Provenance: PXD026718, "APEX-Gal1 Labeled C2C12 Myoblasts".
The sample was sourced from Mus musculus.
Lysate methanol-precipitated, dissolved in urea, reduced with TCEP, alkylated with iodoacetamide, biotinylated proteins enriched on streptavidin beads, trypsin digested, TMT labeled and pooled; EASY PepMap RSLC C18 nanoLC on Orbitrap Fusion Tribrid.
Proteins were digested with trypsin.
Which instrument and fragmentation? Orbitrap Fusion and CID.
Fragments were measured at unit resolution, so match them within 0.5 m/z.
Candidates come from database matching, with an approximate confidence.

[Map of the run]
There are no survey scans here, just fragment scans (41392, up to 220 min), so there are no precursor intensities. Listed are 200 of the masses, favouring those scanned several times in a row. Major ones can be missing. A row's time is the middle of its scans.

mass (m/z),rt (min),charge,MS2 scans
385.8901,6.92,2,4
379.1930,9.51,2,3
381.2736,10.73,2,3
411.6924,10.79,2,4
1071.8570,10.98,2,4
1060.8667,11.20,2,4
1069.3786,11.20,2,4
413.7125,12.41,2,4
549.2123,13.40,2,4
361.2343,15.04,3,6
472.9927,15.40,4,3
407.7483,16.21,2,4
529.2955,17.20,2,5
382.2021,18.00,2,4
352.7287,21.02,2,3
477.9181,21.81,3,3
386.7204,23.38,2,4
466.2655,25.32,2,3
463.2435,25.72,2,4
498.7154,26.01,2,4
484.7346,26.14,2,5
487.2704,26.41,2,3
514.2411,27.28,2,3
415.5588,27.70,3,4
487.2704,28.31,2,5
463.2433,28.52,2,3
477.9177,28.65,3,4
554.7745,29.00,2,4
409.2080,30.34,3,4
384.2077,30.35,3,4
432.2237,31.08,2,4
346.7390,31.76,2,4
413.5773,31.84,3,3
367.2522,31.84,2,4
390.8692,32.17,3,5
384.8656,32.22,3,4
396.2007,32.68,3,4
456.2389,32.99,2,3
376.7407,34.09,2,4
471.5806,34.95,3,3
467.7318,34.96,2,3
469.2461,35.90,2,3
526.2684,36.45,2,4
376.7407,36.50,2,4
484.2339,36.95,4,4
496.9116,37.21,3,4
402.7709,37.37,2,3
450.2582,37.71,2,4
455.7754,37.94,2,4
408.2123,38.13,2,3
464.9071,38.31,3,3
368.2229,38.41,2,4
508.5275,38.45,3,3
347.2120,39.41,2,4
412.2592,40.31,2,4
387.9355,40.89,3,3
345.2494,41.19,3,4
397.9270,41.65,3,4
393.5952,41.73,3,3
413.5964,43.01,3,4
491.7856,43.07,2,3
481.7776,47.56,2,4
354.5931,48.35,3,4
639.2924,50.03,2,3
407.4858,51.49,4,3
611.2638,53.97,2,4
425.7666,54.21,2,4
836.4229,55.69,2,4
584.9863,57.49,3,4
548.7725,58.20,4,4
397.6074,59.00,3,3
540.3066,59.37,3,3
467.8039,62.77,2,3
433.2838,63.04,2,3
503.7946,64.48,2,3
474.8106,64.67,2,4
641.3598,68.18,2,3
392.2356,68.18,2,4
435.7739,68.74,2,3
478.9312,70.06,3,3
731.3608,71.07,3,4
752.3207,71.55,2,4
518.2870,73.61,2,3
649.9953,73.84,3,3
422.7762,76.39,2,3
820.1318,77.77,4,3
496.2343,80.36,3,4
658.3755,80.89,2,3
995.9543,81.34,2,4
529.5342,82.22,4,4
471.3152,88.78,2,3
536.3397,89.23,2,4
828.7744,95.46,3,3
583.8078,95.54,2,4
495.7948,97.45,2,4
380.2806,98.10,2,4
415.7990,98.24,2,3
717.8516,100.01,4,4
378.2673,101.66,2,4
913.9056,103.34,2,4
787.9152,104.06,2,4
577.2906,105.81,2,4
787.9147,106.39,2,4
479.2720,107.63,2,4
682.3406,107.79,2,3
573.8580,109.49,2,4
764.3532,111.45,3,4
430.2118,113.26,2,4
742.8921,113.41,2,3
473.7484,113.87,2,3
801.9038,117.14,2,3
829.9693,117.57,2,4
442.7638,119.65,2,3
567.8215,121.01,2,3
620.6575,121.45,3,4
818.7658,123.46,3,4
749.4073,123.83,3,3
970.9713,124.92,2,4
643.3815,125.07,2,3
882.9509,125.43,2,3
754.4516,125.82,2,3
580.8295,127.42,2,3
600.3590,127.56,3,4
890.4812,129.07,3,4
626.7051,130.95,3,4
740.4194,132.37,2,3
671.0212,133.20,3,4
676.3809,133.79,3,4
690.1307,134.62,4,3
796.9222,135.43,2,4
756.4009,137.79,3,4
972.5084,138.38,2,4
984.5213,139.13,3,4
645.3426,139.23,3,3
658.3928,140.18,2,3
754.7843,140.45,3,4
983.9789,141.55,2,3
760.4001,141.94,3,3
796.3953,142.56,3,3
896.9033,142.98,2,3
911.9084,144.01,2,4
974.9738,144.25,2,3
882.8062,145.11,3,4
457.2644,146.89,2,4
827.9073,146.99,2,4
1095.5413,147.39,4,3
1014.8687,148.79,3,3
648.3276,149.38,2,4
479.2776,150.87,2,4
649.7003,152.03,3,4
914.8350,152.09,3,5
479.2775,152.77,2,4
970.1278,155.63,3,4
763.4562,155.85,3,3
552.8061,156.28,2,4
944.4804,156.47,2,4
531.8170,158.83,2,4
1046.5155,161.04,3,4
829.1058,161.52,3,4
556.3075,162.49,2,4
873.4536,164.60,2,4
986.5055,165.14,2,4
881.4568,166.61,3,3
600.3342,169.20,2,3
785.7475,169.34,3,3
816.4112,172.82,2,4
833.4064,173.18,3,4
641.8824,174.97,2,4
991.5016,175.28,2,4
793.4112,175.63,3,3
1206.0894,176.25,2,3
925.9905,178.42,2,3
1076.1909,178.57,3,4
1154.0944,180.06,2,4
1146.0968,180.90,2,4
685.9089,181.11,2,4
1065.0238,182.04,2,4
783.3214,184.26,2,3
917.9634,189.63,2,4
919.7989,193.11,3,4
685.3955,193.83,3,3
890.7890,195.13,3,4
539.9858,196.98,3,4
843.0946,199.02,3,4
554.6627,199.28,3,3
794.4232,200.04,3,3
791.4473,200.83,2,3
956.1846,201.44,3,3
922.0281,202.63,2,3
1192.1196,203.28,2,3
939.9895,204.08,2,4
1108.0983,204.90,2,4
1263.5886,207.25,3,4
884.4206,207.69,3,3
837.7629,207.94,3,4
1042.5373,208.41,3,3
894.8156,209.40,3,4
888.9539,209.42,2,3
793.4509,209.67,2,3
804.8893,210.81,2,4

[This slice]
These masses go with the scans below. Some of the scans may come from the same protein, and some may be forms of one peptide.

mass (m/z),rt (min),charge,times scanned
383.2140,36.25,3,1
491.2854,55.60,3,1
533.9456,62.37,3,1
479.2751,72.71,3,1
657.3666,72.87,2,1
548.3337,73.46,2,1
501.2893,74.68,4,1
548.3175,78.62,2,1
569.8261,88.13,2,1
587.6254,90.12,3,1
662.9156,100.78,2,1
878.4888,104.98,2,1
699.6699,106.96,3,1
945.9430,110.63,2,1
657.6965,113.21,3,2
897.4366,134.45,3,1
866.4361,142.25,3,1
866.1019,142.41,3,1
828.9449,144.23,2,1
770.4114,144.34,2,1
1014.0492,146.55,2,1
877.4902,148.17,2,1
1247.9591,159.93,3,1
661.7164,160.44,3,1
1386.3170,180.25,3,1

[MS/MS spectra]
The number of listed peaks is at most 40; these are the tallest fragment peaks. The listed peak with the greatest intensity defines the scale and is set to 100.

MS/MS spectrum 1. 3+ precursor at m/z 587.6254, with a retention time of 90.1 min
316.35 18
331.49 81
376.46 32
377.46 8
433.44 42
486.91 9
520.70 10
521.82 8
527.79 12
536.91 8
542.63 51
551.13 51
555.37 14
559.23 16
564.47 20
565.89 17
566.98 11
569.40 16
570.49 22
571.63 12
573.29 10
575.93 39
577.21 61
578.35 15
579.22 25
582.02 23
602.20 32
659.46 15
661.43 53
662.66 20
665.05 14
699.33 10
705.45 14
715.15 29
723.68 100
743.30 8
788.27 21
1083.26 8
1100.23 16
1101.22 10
Annotation: {"723.68": "y10 2+", "331.49": "y4 2+", "661.43": "y4", "551.13": "b8 2+", "433.44": "y2", "602.20": "y8 2+", "376.46": "y1", "582.02": "parent-H2O 3+", "788.27": "y11 2+", "564.47": "y3", "316.35": "b2", "559.23": "b4", "659.46": "y9 2+", "665.05": "b10 2+", "705.45": "b5-NH3", "520.70": "y7 2+", "486.91": "b7 2+", "377.46": "y1 isotope"}
Sequence: WEQDYHLQPMGK(+229.16) (99%)
Protein: Anoctamin-6 (Ano6, Q6P9J9)

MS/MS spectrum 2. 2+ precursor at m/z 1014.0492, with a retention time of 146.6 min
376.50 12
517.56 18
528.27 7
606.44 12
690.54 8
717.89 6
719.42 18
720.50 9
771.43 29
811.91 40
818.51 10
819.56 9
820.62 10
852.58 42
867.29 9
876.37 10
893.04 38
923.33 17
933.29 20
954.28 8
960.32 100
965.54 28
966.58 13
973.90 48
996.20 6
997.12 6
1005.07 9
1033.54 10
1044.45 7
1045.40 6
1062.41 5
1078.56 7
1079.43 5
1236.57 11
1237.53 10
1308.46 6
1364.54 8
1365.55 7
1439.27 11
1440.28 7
Annotation: {"965.54": "y6", "719.42": "y4", "966.58": "y6 isotope", "606.44": "y3", "376.50": "y1", "1236.57": "y9", "1237.53": "y9 isotope", "876.37": "y15 2+", "818.51": "y5", "1005.07": "parent-H2O 2+", "867.29": "y15-H2O 2+", "1364.54": "y11", "1078.56": "y7", "1044.45": "b11-H2O", "1365.55": "y11 isotope", "1308.46": "b13", "1062.41": "b11", "1079.43": "y7 isotope"}
Sequence: YILSGEGAGTIFVIDDK(+229.16) (99%)
Protein: Cadherin-11 (Cdh11, P55288)

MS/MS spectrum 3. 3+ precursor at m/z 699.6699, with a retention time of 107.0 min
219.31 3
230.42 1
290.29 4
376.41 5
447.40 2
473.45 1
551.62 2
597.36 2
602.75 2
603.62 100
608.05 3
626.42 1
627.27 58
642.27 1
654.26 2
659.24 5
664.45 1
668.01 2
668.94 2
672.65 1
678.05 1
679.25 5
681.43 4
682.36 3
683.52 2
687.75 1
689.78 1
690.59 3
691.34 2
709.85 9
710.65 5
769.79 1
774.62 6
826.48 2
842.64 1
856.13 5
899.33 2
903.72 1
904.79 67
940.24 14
Annotation: {"603.62": "y13 3+", "904.79": "y13 2+", "627.27": "y14 3+", "940.24": "y14 2+", "709.85": "y10 2+", "774.62": "y11 2+", "856.13": "y12 2+", "679.25": "b6", "376.41": "y1", "681.43": "y9 2+", "290.29": "b3", "608.05": "y8 2+", "219.31": "b2", "551.62": "y7 2+"}
Sequence: FAAPYEGFIC(+57.02)ESDHPK(+229.16) (99%)
Protein: Cadherin-11 (Cdh11, P55288)

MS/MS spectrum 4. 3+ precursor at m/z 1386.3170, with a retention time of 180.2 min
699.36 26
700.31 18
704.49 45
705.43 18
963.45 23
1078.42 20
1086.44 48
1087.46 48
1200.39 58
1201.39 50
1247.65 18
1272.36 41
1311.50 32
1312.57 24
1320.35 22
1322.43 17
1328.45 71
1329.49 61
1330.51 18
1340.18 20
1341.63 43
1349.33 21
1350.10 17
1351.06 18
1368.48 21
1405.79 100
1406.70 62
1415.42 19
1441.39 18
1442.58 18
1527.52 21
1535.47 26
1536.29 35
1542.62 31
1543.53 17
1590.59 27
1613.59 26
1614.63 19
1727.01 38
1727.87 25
Annotation: {"1405.79": "b24-H2O 2+", "1328.45": "y12", "1329.49": "y12 isotope", "1200.39": "y11", "1201.39": "y11 isotope", "1086.44": "y10", "704.49": "y6", "1272.36": "b21 2+", "1727.01": "b30 2+ or y16", "1542.62": "y14", "699.36": "b4", "1535.47": "b26 2+", "1613.59": "y15", "963.45": "b6", "1078.42": "b7", "1614.63": "y15 isotope", "705.43": "y6 isotope", "1441.39": "y13", "1442.58": "y13 isotope", "1543.53": "y14 isotope", "1322.43": "b9"}
Sequence: (+229.16)-ENIITYDDEGGGEEDTEAFDIATLQNPDGIN(+0.98)GFIPR with an M+1 precursor (75%); something else (25%)
Protein: Cadherin-11 (Cdh11, P55288), if the peptide is right

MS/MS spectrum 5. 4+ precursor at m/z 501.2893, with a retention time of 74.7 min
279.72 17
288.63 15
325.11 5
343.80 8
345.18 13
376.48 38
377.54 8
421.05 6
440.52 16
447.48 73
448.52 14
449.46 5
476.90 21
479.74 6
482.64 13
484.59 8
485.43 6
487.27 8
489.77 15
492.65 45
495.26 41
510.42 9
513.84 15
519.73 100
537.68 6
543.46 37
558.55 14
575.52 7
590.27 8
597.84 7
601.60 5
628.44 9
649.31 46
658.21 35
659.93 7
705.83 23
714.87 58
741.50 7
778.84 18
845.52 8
Annotation: {"519.73": "b11 3+", "447.48": "y2", "714.87": "b10 2+", "376.48": "y1", "543.46": "b12 3+", "658.21": "b9 2+", "705.83": "b10-H2O 2+", "778.84": "b11 2+", "288.63": "y3 2+", "448.52": "y2 isotope", "558.55": "b3", "345.18": "y4 2+", "482.64": "y10 3+", "377.54": "y1 isotope", "575.52": "y3", "601.60": "y11 3+"}
Sequence: EAK(+229.16)EEYHVVIQAK(+229.16) (95%)
Protein: Cadherin-11 (Cdh11, P55288)

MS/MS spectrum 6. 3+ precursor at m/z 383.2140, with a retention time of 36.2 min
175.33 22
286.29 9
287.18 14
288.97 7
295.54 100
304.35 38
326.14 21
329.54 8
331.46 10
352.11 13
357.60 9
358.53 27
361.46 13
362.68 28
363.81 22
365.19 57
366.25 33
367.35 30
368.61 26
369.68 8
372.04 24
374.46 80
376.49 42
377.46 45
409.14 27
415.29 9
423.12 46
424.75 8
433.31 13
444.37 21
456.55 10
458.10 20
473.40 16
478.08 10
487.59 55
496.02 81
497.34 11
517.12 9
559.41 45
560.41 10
Annotation: {"295.54": "y4 2+", "487.59": "b6 2+", "423.12": "b5 2+", "377.46": "parent-H2O 3+", "559.41": "b3", "304.35": "y2", "358.53": "b4 2+", "175.33": "y1", "444.37": "b2", "433.31": "y3", "560.41": "b3 isotope", "331.46": "b1", "286.29": "y2-H2O or y4-H2O 2+", "415.29": "y3-H2O"}
Sequence: (+229.16)-TLDREER (98%)
Protein: Cadherin-11 (Cdh11, P55288)

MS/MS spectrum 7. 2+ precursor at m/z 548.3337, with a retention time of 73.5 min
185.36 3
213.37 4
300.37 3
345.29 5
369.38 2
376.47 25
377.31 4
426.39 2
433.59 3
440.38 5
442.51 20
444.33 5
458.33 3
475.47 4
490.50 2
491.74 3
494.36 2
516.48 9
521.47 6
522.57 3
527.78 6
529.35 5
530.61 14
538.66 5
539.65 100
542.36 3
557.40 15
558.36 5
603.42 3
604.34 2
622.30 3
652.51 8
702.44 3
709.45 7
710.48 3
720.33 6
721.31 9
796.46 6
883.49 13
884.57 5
Annotation: {"539.65": "parent-H2O 2+", "376.47": "y1", "442.51": "y6 2+", "557.40": "b6", "883.49": "y6", "652.51": "y3", "709.45": "y4", "521.47": "y2-H2O", "720.33": "b7", "796.46": "y5", "444.33": "b5", "558.36": "b6 isotope", "884.57": "y6 isotope", "377.31": "y1 isotope", "213.37": "b2", "185.36": "a2", "300.37": "b3", "710.48": "y4 isotope", "702.44": "b7-H2O", "426.39": "b5-H2O", "369.38": "b4-H2O"}
Sequence: LVSSGIYK(+229.16) (99%)
Protein: Anoctamin-6 (Ano6, Q6P9J9)

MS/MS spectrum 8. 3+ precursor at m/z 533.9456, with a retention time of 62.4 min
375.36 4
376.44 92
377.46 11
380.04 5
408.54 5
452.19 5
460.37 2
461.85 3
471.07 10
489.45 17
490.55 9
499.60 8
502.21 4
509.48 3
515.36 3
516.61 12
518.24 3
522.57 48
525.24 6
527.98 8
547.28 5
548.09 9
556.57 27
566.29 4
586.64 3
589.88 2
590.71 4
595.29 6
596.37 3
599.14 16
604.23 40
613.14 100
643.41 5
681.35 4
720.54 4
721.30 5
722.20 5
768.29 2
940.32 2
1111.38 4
Annotation: {"613.14": "b12 2+", "376.44": "y1", "604.23": "b12-H2O 2+ or b12-NH3 2+", "556.57": "b11 2+", "489.45": "y2", "377.46": "y1 isotope", "471.07": "b9 2+", "548.09": "b5-H2O or b11-NH3 2+", "643.41": "y4-NH3", "681.35": "b6", "1111.38": "b11", "566.29": "b5", "768.29": "b7", "940.32": "b9", "460.37": "y7 2+"}
Sequence: LHSDIDSGDGNIK(+229.16) (95%)
Protein: Cadherin-11 (Cdh11, P55288)

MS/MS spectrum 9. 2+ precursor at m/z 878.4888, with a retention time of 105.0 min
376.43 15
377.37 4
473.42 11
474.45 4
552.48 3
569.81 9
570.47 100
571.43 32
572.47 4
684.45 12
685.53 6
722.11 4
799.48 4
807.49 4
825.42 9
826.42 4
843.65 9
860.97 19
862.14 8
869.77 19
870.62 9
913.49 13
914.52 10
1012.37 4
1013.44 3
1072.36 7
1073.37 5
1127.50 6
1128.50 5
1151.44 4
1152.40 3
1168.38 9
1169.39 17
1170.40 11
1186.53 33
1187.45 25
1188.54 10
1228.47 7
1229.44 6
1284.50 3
Annotation: {"570.47": "y3", "1186.53": "b11", "571.43": "y3 isotope", "1187.45": "b11 isotope", "869.77": "parent-H2O 2+", "376.43": "y1", "913.49": "y6", "684.45": "y4", "473.42": "y2", "843.65": "b8", "825.42": "b8-H2O", "1228.47": "y9", "1072.36": "b10", "685.53": "y4 isotope", "1229.44": "y9 isotope", "1127.50": "y8", "1073.37": "b10 isotope", "1128.50": "y8 isotope", "826.42": "b8-H2O isotope", "799.48": "y5", "377.37": "y1 isotope", "722.11": "y11 2+", "1012.37": "y7", "474.45": "y2 isotope", "552.48": "y3-H2O"}
Sequence: VTITLTDVNDNPPK(+229.16) (99%)
Protein: Cadherin-11 (Cdh11, P55288)

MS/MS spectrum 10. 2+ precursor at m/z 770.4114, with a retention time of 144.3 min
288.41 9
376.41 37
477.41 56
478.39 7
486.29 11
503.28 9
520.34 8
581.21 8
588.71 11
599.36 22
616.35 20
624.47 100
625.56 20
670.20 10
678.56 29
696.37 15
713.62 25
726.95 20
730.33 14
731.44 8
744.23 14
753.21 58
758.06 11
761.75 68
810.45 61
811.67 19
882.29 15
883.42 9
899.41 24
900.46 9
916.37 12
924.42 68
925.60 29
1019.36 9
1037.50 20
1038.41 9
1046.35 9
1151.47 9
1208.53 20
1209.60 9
Annotation: {"624.47": "y3", "924.42": "y5", "761.75": "parent-H2O 2+", "810.45": "y4", "477.41": "y2", "376.41": "y1", "678.56": "y9 2+", "925.60": "y5 isotope", "899.41": "b8-NH3", "599.36": "b6-NH3", "1037.50": "y6", "726.95": "y10 2+", "625.56": "y3 isotope", "616.35": "b6", "1208.53": "y8", "730.33": "b7", "916.37": "b8", "486.29": "b5-NH3", "503.28": "b5", "1151.47": "y7", "1209.60": "y8 isotope", "900.46": "b8-NH3 isotope", "1046.35": "b9-NH3", "1038.41": "y6 isotope", "731.44": "b7 isotope", "478.39": "y2 isotope"}
Sequence: SPFGNLNWFTK(+229.16) (99%)
Protein: Anoctamin-6 (Ano6, Q6P9J9)

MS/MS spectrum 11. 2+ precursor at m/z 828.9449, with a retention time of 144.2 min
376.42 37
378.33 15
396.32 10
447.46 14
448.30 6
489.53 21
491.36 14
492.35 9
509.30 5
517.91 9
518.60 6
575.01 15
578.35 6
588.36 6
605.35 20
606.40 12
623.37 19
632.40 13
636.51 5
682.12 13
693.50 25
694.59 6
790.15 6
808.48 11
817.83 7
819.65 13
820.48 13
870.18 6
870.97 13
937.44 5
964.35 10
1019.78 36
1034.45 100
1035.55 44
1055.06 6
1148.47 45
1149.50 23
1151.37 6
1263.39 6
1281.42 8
Annotation: {"1034.45": "y7", "1148.47": "y8", "1035.55": "y7 isotope", "376.42": "y1", "693.50": "y4", "1149.50": "y8 isotope", "489.53": "y2", "605.35": "b5-H2O", "623.37": "b5", "378.33": "b3-H2O", "575.01": "y8 2+", "491.36": "b4-H2O", "682.12": "y10 2+", "808.48": "y5", "396.32": "b3", "964.35": "b8", "517.91": "y7 2+", "1281.42": "b11", "694.59": "y4 isotope", "1151.37": "b10-NH3", "636.51": "y3", "509.30": "b4", "937.44": "y6"}
Sequence: FFTINPEDGFIK(+229.16) (99%)
Protein: Cadherin-11 (Cdh11, P55288)

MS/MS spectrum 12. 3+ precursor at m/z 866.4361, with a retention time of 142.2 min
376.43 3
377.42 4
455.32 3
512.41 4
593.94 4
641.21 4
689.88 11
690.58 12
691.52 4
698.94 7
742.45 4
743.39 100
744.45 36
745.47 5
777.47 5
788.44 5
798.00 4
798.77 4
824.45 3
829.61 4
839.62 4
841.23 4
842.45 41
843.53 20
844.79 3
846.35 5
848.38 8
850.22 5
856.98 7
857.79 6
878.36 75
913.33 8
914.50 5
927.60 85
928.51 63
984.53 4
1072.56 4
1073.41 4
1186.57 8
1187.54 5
Annotation: {"743.39": "y7", "927.60": "b15 2+", "878.36": "b14 2+", "842.45": "y8", "744.45": "y7 isotope", "843.53": "y8 isotope", "689.88": "b10-H2O 2+", "913.33": "y9", "914.50": "y9 isotope", "788.44": "b5", "798.00": "b12-H2O 2+", "742.45": "b11 2+", "984.53": "y10", "824.45": "y8-H2O"}
Sequence: (+229.16)-FPQSVYQMSVSEAAVPGEEVGR with an M+1 precursor (90%)
Protein: Cadherin-11 (Cdh11, P55288)

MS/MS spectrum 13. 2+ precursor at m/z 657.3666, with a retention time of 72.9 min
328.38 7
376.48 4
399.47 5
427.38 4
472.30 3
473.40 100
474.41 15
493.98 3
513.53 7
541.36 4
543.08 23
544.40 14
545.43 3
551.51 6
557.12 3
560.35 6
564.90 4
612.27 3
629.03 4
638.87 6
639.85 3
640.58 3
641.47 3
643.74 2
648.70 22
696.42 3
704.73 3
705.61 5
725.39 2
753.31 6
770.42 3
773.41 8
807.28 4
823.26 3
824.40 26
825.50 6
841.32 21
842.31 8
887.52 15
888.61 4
Annotation: {"473.40": "y2", "824.40": "b8-NH3", "648.70": "parent-H2O 2+", "841.32": "b8", "887.52": "y6", "474.41": "y2 isotope", "544.40": "y3", "842.31": "b8 isotope", "773.41": "y5", "328.38": "b3", "825.50": "b8-NH3 isotope", "753.31": "b7-NH3", "376.48": "y1", "427.38": "b4", "541.36": "b5", "888.61": "y6 isotope", "545.43": "y3 isotope", "770.42": "b7"}
Sequence: VLDVNDNAPK(+229.16) (99%)
Protein: Cadherin-11 (Cdh11, P55288) (or a close relative)

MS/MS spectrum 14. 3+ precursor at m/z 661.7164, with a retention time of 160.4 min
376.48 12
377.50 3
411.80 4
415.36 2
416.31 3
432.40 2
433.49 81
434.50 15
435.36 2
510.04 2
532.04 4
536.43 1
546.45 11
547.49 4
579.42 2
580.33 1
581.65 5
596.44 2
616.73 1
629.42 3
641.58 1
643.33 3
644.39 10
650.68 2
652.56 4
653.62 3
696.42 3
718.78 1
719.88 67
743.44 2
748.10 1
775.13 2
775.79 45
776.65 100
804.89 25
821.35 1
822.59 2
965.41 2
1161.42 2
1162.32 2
Annotation: {"433.49": "y2", "719.88": "b11 2+", "775.79": "b12 2+", "804.89": "b13 2+", "434.50": "y2 isotope", "376.48": "y1", "546.45": "y3", "644.39": "y10 2+", "581.65": "b9 2+", "411.80": "y5 2+", "547.49": "y3 isotope", "532.04": "b8 2+", "696.42": "b4", "416.31": "y2-NH3", "415.36": "y2-H2O", "965.41": "b7", "510.04": "y7 2+"}
Sequence: (+229.16)-FVGYPGDPVYLLGK(+229.16) (99%)
Protein: Anoctamin-6 (Ano6, Q6P9J9)

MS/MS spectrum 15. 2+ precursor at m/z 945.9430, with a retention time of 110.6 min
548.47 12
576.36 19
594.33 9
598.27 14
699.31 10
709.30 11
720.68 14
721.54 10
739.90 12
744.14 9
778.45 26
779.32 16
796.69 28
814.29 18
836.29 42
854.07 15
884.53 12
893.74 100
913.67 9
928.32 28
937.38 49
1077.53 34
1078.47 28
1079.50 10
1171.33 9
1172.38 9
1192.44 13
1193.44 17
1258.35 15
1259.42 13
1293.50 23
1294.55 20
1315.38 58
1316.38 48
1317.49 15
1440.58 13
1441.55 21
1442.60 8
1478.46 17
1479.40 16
Annotation: {"893.74": "b14 2+", "1315.38": "y10", "1316.38": "y10 isotope", "836.29": "b13 2+", "1077.53": "b8", "1078.47": "b8 isotope", "778.45": "b12 2+", "1293.50": "b10", "1294.55": "b10 isotope", "576.36": "b5", "814.29": "y7", "1478.46": "y11", "1479.40": "y11 isotope", "854.07": "y13 2+", "1258.35": "y9", "598.27": "y5", "1440.58": "b11", "1192.44": "b9", "1259.42": "y9 isotope", "739.90": "y11 2+", "699.31": "y6", "1171.33": "y8"}
Sequence: LADLYGSK(+229.16)DTFDDDS (99%)
Protein: Cadherin-11 (Cdh11, P55288)

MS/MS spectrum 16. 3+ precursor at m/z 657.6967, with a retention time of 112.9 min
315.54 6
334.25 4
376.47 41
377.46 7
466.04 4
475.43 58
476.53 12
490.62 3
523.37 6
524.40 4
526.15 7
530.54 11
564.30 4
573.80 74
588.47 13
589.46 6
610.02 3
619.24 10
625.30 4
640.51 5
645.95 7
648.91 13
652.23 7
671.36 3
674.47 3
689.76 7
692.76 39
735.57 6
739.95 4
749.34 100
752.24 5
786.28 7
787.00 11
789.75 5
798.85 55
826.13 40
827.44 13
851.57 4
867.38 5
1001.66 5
Annotation: {"749.34": "b13 2+", "573.80": "y8 2+", "475.43": "y2", "798.85": "b14 2+", "376.47": "y1", "692.76": "b12 2+", "588.47": "y3", "476.53": "y2 isotope", "619.24": "b11 2+", "377.46": "y1 isotope", "589.46": "y3 isotope", "735.57": "y4", "739.95": "b13-H2O 2+"}
Sequence: DTNRPLEPPSEFIVK(+229.16) (99%)
Protein: Cadherin-11 (Cdh11, P55288)

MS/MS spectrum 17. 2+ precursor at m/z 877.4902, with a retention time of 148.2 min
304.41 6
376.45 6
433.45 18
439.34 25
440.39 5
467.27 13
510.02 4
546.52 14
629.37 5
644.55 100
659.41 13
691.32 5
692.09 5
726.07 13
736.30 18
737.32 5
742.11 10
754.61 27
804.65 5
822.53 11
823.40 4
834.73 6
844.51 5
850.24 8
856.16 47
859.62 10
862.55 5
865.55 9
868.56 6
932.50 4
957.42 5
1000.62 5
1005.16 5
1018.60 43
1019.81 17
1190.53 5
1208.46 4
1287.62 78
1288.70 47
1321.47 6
Compared with scan 14, this peptide measures about 229.16 Da lighter. The peaks in common include that scan's y1, y2, y3, y7 2+ and y10 2+. Shifted by that mass: that scan's b4 to 467.27, b7 to 736.30.
Annotation: {"644.55": "y10 2+", "1287.62": "y10", "1288.70": "y10 isotope", "1018.60": "y7", "754.61": "y12 2+", "439.34": "a4", "736.30": "b7", "433.45": "y2", "546.52": "y3", "467.27": "b4", "726.07": "y11 2+", "659.41": "y4", "822.53": "y5", "868.56": "parent-H2O 2+", "304.41": "b3", "376.45": "y1", "737.32": "b7 isotope", "1000.62": "y7-H2O", "823.40": "y5 isotope", "1208.46": "b11", "932.50": "b9", "510.02": "y7 2+"}
Sequence: FVGYPGDPVYLLGK(+229.16) (99%)
Protein: Anoctamin-6 (Ano6, Q6P9J9)

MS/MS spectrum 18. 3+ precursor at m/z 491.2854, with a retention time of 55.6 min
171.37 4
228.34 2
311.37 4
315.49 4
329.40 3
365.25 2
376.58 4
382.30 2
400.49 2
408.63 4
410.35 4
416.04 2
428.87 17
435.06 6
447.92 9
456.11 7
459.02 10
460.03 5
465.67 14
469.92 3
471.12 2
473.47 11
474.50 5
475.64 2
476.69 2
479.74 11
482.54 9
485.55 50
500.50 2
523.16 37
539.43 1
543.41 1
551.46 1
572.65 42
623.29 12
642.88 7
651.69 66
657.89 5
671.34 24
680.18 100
Annotation: {"680.18": "y11 2+", "651.69": "y10 2+", "485.55": "parent-H2O 3+", "572.65": "y8 2+", "523.16": "y7 2+", "671.34": "y11-H2O 2+", "465.67": "y6 2+", "623.29": "y9 2+", "473.47": "y2", "447.92": "y11-H2O 3+", "315.49": "y3 2+", "171.37": "b2", "311.37": "b4-H2O", "376.58": "y1", "408.63": "y5 2+", "500.50": "b10 2+", "228.34": "b3"}
Sequence: IGGTVDNSVRPK(+229.16) (99%)
Protein: Anoctamin-6 (Ano6, Q6P9J9)

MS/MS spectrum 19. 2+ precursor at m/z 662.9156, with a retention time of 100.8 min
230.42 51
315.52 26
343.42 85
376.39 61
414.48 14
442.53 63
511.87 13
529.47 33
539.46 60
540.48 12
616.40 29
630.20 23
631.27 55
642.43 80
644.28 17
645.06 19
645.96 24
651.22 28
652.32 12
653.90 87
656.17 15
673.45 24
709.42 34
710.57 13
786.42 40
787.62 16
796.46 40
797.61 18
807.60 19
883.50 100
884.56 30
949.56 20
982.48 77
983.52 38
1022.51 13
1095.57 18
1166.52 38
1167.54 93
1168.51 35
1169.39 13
Against scan 7, the neutral mass is about 229.16 Da heavier. Recurring here: scan 7's y1, y4, y5 and y6. Moved by the same mass: that scan's b3 to 529.47, b5 to 673.45, b6 to 786.42, b7 to 949.56.
Annotation: {"883.50": "y6", "653.90": "parent-H2O 2+", "343.42": "b1", "982.48": "y7", "442.53": "b2 or y6 2+", "376.39": "y1", "539.46": "y2", "796.46": "y5", "786.42": "b6", "983.52": "y7 isotope", "709.42": "y4", "529.47": "b3", "884.56": "y6 isotope", "616.40": "b4", "315.52": "a1", "673.45": "b5", "949.56": "b7", "797.61": "y5 isotope", "787.62": "b6 isotope", "414.48": "a2", "710.57": "y4 isotope", "540.48": "y2 isotope"}
Sequence: (+229.16)-LVSSGIYK(+229.16) (99%)
Protein: Anoctamin-6 (Ano6, Q6P9J9)

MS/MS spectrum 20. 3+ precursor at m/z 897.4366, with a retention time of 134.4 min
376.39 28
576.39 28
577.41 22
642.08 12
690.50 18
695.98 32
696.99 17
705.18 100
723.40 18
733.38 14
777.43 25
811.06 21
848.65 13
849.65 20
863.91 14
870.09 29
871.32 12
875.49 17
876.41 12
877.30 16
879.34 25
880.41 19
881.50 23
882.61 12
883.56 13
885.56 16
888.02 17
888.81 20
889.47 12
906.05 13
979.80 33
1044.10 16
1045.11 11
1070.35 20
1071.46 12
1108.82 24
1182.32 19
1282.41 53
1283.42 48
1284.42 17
Annotation: {"705.18": "b10 2+", "1282.41": "y11", "1283.42": "y11 isotope", "979.80": "y15 2+", "695.98": "b10-H2O 2+", "576.39": "y5", "1108.82": "y17 2+ or b17 2+", "811.06": "b12 2+", "1070.35": "y9", "1182.32": "y18 2+", "723.40": "y6", "1044.10": "y16 2+", "863.91": "y20 3+", "733.38": "b6", "906.05": "y14 2+", "1071.46": "y9 isotope", "642.08": "y11 2+"}
Sequence: TPEFEEFNGK(+229.16)PDSLFFTDGQR (99%)
Protein: Anoctamin-6 (Ano6, Q6P9J9)

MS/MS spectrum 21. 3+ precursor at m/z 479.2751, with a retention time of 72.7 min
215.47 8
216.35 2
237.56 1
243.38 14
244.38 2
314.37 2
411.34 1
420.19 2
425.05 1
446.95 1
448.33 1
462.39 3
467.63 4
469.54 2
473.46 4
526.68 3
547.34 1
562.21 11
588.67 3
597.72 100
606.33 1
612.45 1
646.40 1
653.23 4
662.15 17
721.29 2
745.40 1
Annotation: {"597.72": "y9 2+", "662.15": "y10 2+", "243.38": "b2", "562.21": "y8 2+", "215.47": "a2", "653.23": "y10-H2O 2+", "526.68": "y7 2+", "420.19": "y5 2+"}
Sequence: IEAANVHIDPK(+229.16) (99%)
Protein: Cadherin-11 (Cdh11, P55288)

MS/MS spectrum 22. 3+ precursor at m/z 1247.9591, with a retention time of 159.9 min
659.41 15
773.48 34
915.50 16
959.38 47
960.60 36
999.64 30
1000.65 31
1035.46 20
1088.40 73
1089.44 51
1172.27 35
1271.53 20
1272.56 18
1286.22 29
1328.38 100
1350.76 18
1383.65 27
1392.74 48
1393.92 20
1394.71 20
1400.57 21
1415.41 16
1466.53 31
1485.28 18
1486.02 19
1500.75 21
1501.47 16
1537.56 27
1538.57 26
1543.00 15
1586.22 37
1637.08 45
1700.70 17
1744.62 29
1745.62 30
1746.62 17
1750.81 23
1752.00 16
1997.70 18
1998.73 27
Annotation: {"1088.40": "b8", "1089.44": "b8 isotope", "959.38": "b7", "1172.27": "y12", "773.48": "b5", "1745.62": "b14 isotope", "999.64": "y19 2+", "1744.62": "b14", "1537.56": "y15", "1998.73": "y19 isotope", "1538.57": "y15 isotope", "1400.57": "y14", "1271.53": "y13", "1035.46": "y20 2+", "1997.70": "y19", "1272.56": "y13 isotope", "1485.28": "y28 2+", "1700.70": "y32 2+", "915.50": "y10", "659.41": "y7", "1543.00": "y29 2+"}
Sequence: (+229.16)-ISVEDADEPPMFLAPSYIHEVQENAAAGTVVGR (90%)
Protein: Cadherin-11 (Cdh11, P55288)

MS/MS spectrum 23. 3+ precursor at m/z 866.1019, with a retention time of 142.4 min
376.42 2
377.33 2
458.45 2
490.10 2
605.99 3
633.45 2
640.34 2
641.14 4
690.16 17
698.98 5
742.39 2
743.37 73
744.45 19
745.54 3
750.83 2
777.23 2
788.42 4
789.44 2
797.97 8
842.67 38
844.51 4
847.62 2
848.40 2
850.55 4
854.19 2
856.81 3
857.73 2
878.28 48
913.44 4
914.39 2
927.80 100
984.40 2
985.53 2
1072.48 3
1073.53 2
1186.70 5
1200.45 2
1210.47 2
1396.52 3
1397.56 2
Annotation: {"927.80": "b15 2+", "743.37": "y7", "878.28": "b14 2+", "842.67": "b13 2+", "744.45": "y7 isotope", "690.16": "b10-H2O 2+", "797.97": "b12-H2O 2+", "913.44": "y9", "788.42": "b5", "1396.52": "b10", "377.33": "b1", "1210.47": "b8", "789.44": "b5 isotope", "914.39": "y9 isotope", "1397.56": "b10 isotope"}
Sequence: (+229.16)-FPQSVYQMSVSEAAVPGEEVGR (90%)
Protein: Cadherin-11 (Cdh11, P55288)

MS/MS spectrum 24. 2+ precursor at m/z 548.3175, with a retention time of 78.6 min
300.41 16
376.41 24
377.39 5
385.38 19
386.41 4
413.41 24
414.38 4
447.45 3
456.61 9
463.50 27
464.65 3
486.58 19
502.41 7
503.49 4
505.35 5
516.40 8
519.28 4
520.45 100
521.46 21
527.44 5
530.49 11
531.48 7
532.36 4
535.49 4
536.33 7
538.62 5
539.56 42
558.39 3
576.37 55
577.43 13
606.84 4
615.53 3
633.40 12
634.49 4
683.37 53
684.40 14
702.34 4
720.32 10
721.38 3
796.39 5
Against scan 15, this peptide measures about 795.25 Da lighter. The peaks in common include scan 15's b5. Moved by the same mass, divided by the ion's charge: that scan's y8 to 376.41 (y1 here), y9 to 463.50 (y2 here), y10 to 520.45 (y3 here), y11 to 683.37 (y4 here), y13 2+ to 456.61 (y6 2+ here).
Annotation: {"520.45": "y3", "576.37": "b5", "683.37": "y4", "539.56": "parent-H2O 2+", "463.50": "y2", "376.41": "y1", "413.41": "b4", "521.46": "y3 isotope", "385.38": "a4", "300.41": "b3", "684.40": "y4 isotope", "577.43": "b5 isotope", "633.40": "b6", "720.32": "b7", "456.61": "y6 2+", "502.41": "y3-H2O", "377.39": "y1 isotope", "414.38": "b4 isotope", "702.34": "b7-H2O", "634.49": "b6 isotope", "558.39": "b5-H2O", "464.65": "y2 isotope", "721.38": "b7 isotope", "615.53": "b6-H2O"}
Sequence: LADLYGSK(+229.16) (99%)
Protein: Cadherin-11 (Cdh11, P55288)

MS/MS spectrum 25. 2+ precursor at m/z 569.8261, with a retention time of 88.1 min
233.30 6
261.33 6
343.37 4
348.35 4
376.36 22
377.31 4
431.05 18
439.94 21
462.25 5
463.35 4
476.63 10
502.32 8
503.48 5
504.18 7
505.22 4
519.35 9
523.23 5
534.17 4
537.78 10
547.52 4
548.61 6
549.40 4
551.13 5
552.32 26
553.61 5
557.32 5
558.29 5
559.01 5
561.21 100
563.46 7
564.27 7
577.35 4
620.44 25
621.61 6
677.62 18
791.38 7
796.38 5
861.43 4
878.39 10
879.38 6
Annotation: {"561.21": "parent-H2O 2+", "620.44": "y3", "376.36": "y1", "439.94": "y6 2+", "431.05": "y6-H2O 2+", "677.62": "y4", "878.39": "y6", "519.35": "b5", "502.32": "b5-NH3", "791.38": "y5", "621.61": "y3 isotope", "261.33": "b2", "233.30": "a2", "879.38": "y6 isotope", "462.25": "b4", "523.23": "y2", "377.31": "y1 isotope", "348.35": "b3", "861.43": "y6-NH3"}
Sequence: FISNGPFK(+229.16) (99%)
Protein: Cadherin-11 (Cdh11, P55288)

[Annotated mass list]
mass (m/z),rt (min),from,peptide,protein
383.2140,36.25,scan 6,(+229.16)-TLDREER,Cdh11
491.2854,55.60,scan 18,IGGTVDNSVRPK(+229.16),Ano6
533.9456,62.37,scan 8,LHSDIDSGDGNIK(+229.16),Cdh11
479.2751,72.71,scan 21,IEAANVHIDPK(+229.16),Cdh11
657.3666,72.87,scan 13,VLDVNDNAPK(+229.16),Cdh11 (or a close relative)
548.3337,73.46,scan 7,LVSSGIYK(+229.16),Ano6
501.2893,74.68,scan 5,EAK(+229.16)EEYHVVIQAK(+229.16),Cdh11
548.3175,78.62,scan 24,LADLYGSK(+229.16),Cdh11
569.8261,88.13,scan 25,FISNGPFK(+229.16),Cdh11
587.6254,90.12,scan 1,WEQDYHLQPMGK(+229.16),Ano6
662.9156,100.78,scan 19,(+229.16)-LVSSGIYK(+229.16),Ano6
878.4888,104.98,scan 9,VTITLTDVNDNPPK(+229.16),Cdh11
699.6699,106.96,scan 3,FAAPYEGFIC(+57.02)ESDHPK(+229.16),Cdh11
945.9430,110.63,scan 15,LADLYGSK(+229.16)DTFDDDS,Cdh11
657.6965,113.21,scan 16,DTNRPLEPPSEFIVK(+229.16),Cdh11
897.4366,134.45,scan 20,TPEFEEFNGK(+229.16)PDSLFFTDGQR,Ano6
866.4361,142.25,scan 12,(+229.16)-FPQSVYQMSVSEAAVPGEEVGR with an M+1 precursor,Cdh11
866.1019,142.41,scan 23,(+229.16)-FPQSVYQMSVSEAAVPGEEVGR,Cdh11
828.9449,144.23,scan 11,FFTINPEDGFIK(+229.16),Cdh11
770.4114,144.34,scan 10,SPFGNLNWFTK(+229.16),Ano6
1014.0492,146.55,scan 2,YILSGEGAGTIFVIDDK(+229.16),Cdh11
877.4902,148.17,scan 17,FVGYPGDPVYLLGK(+229.16),Ano6
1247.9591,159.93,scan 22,(+229.16)-ISVEDADEPPMFLAPSYIHEVQENAAAGTVVGR,Cdh11
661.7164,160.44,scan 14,(+229.16)-FVGYPGDPVYLLGK(+229.16),Ano6
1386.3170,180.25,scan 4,(+229.16)-ENIITYDDEGGGEEDTEAFDIATLQNPDGIN(+0.98)GFIPR with an M+1 precursor (uncertain),"Cdh11, if the peptide is right"

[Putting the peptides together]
- Scans 1, 7, 10, 14, 17, 18, 19 and 20: 6 peptides of Anoctamin-6 (Ano6, Q6P9J9). These scans cover residues 49-69, 157-167, 236-243, 577-590, 650-661 and 898-909 of its 911 residues.
- Scans 2, 3, 5, 6, 8, 9, 11, 12, 13, 15, 16, 21, 22, 23, 24 and 25: 15 peptides of Cadherin-11 (Cdh11, P55288). These scans cover residues 77-106, 115-121, 134-148, 227-239, 254-289, 347-365, 372-404, 430-441, 478-503 and 782-796 of its 796 residues. 1 of the peptides could also come from a close relative. Scan 4 may belong here too.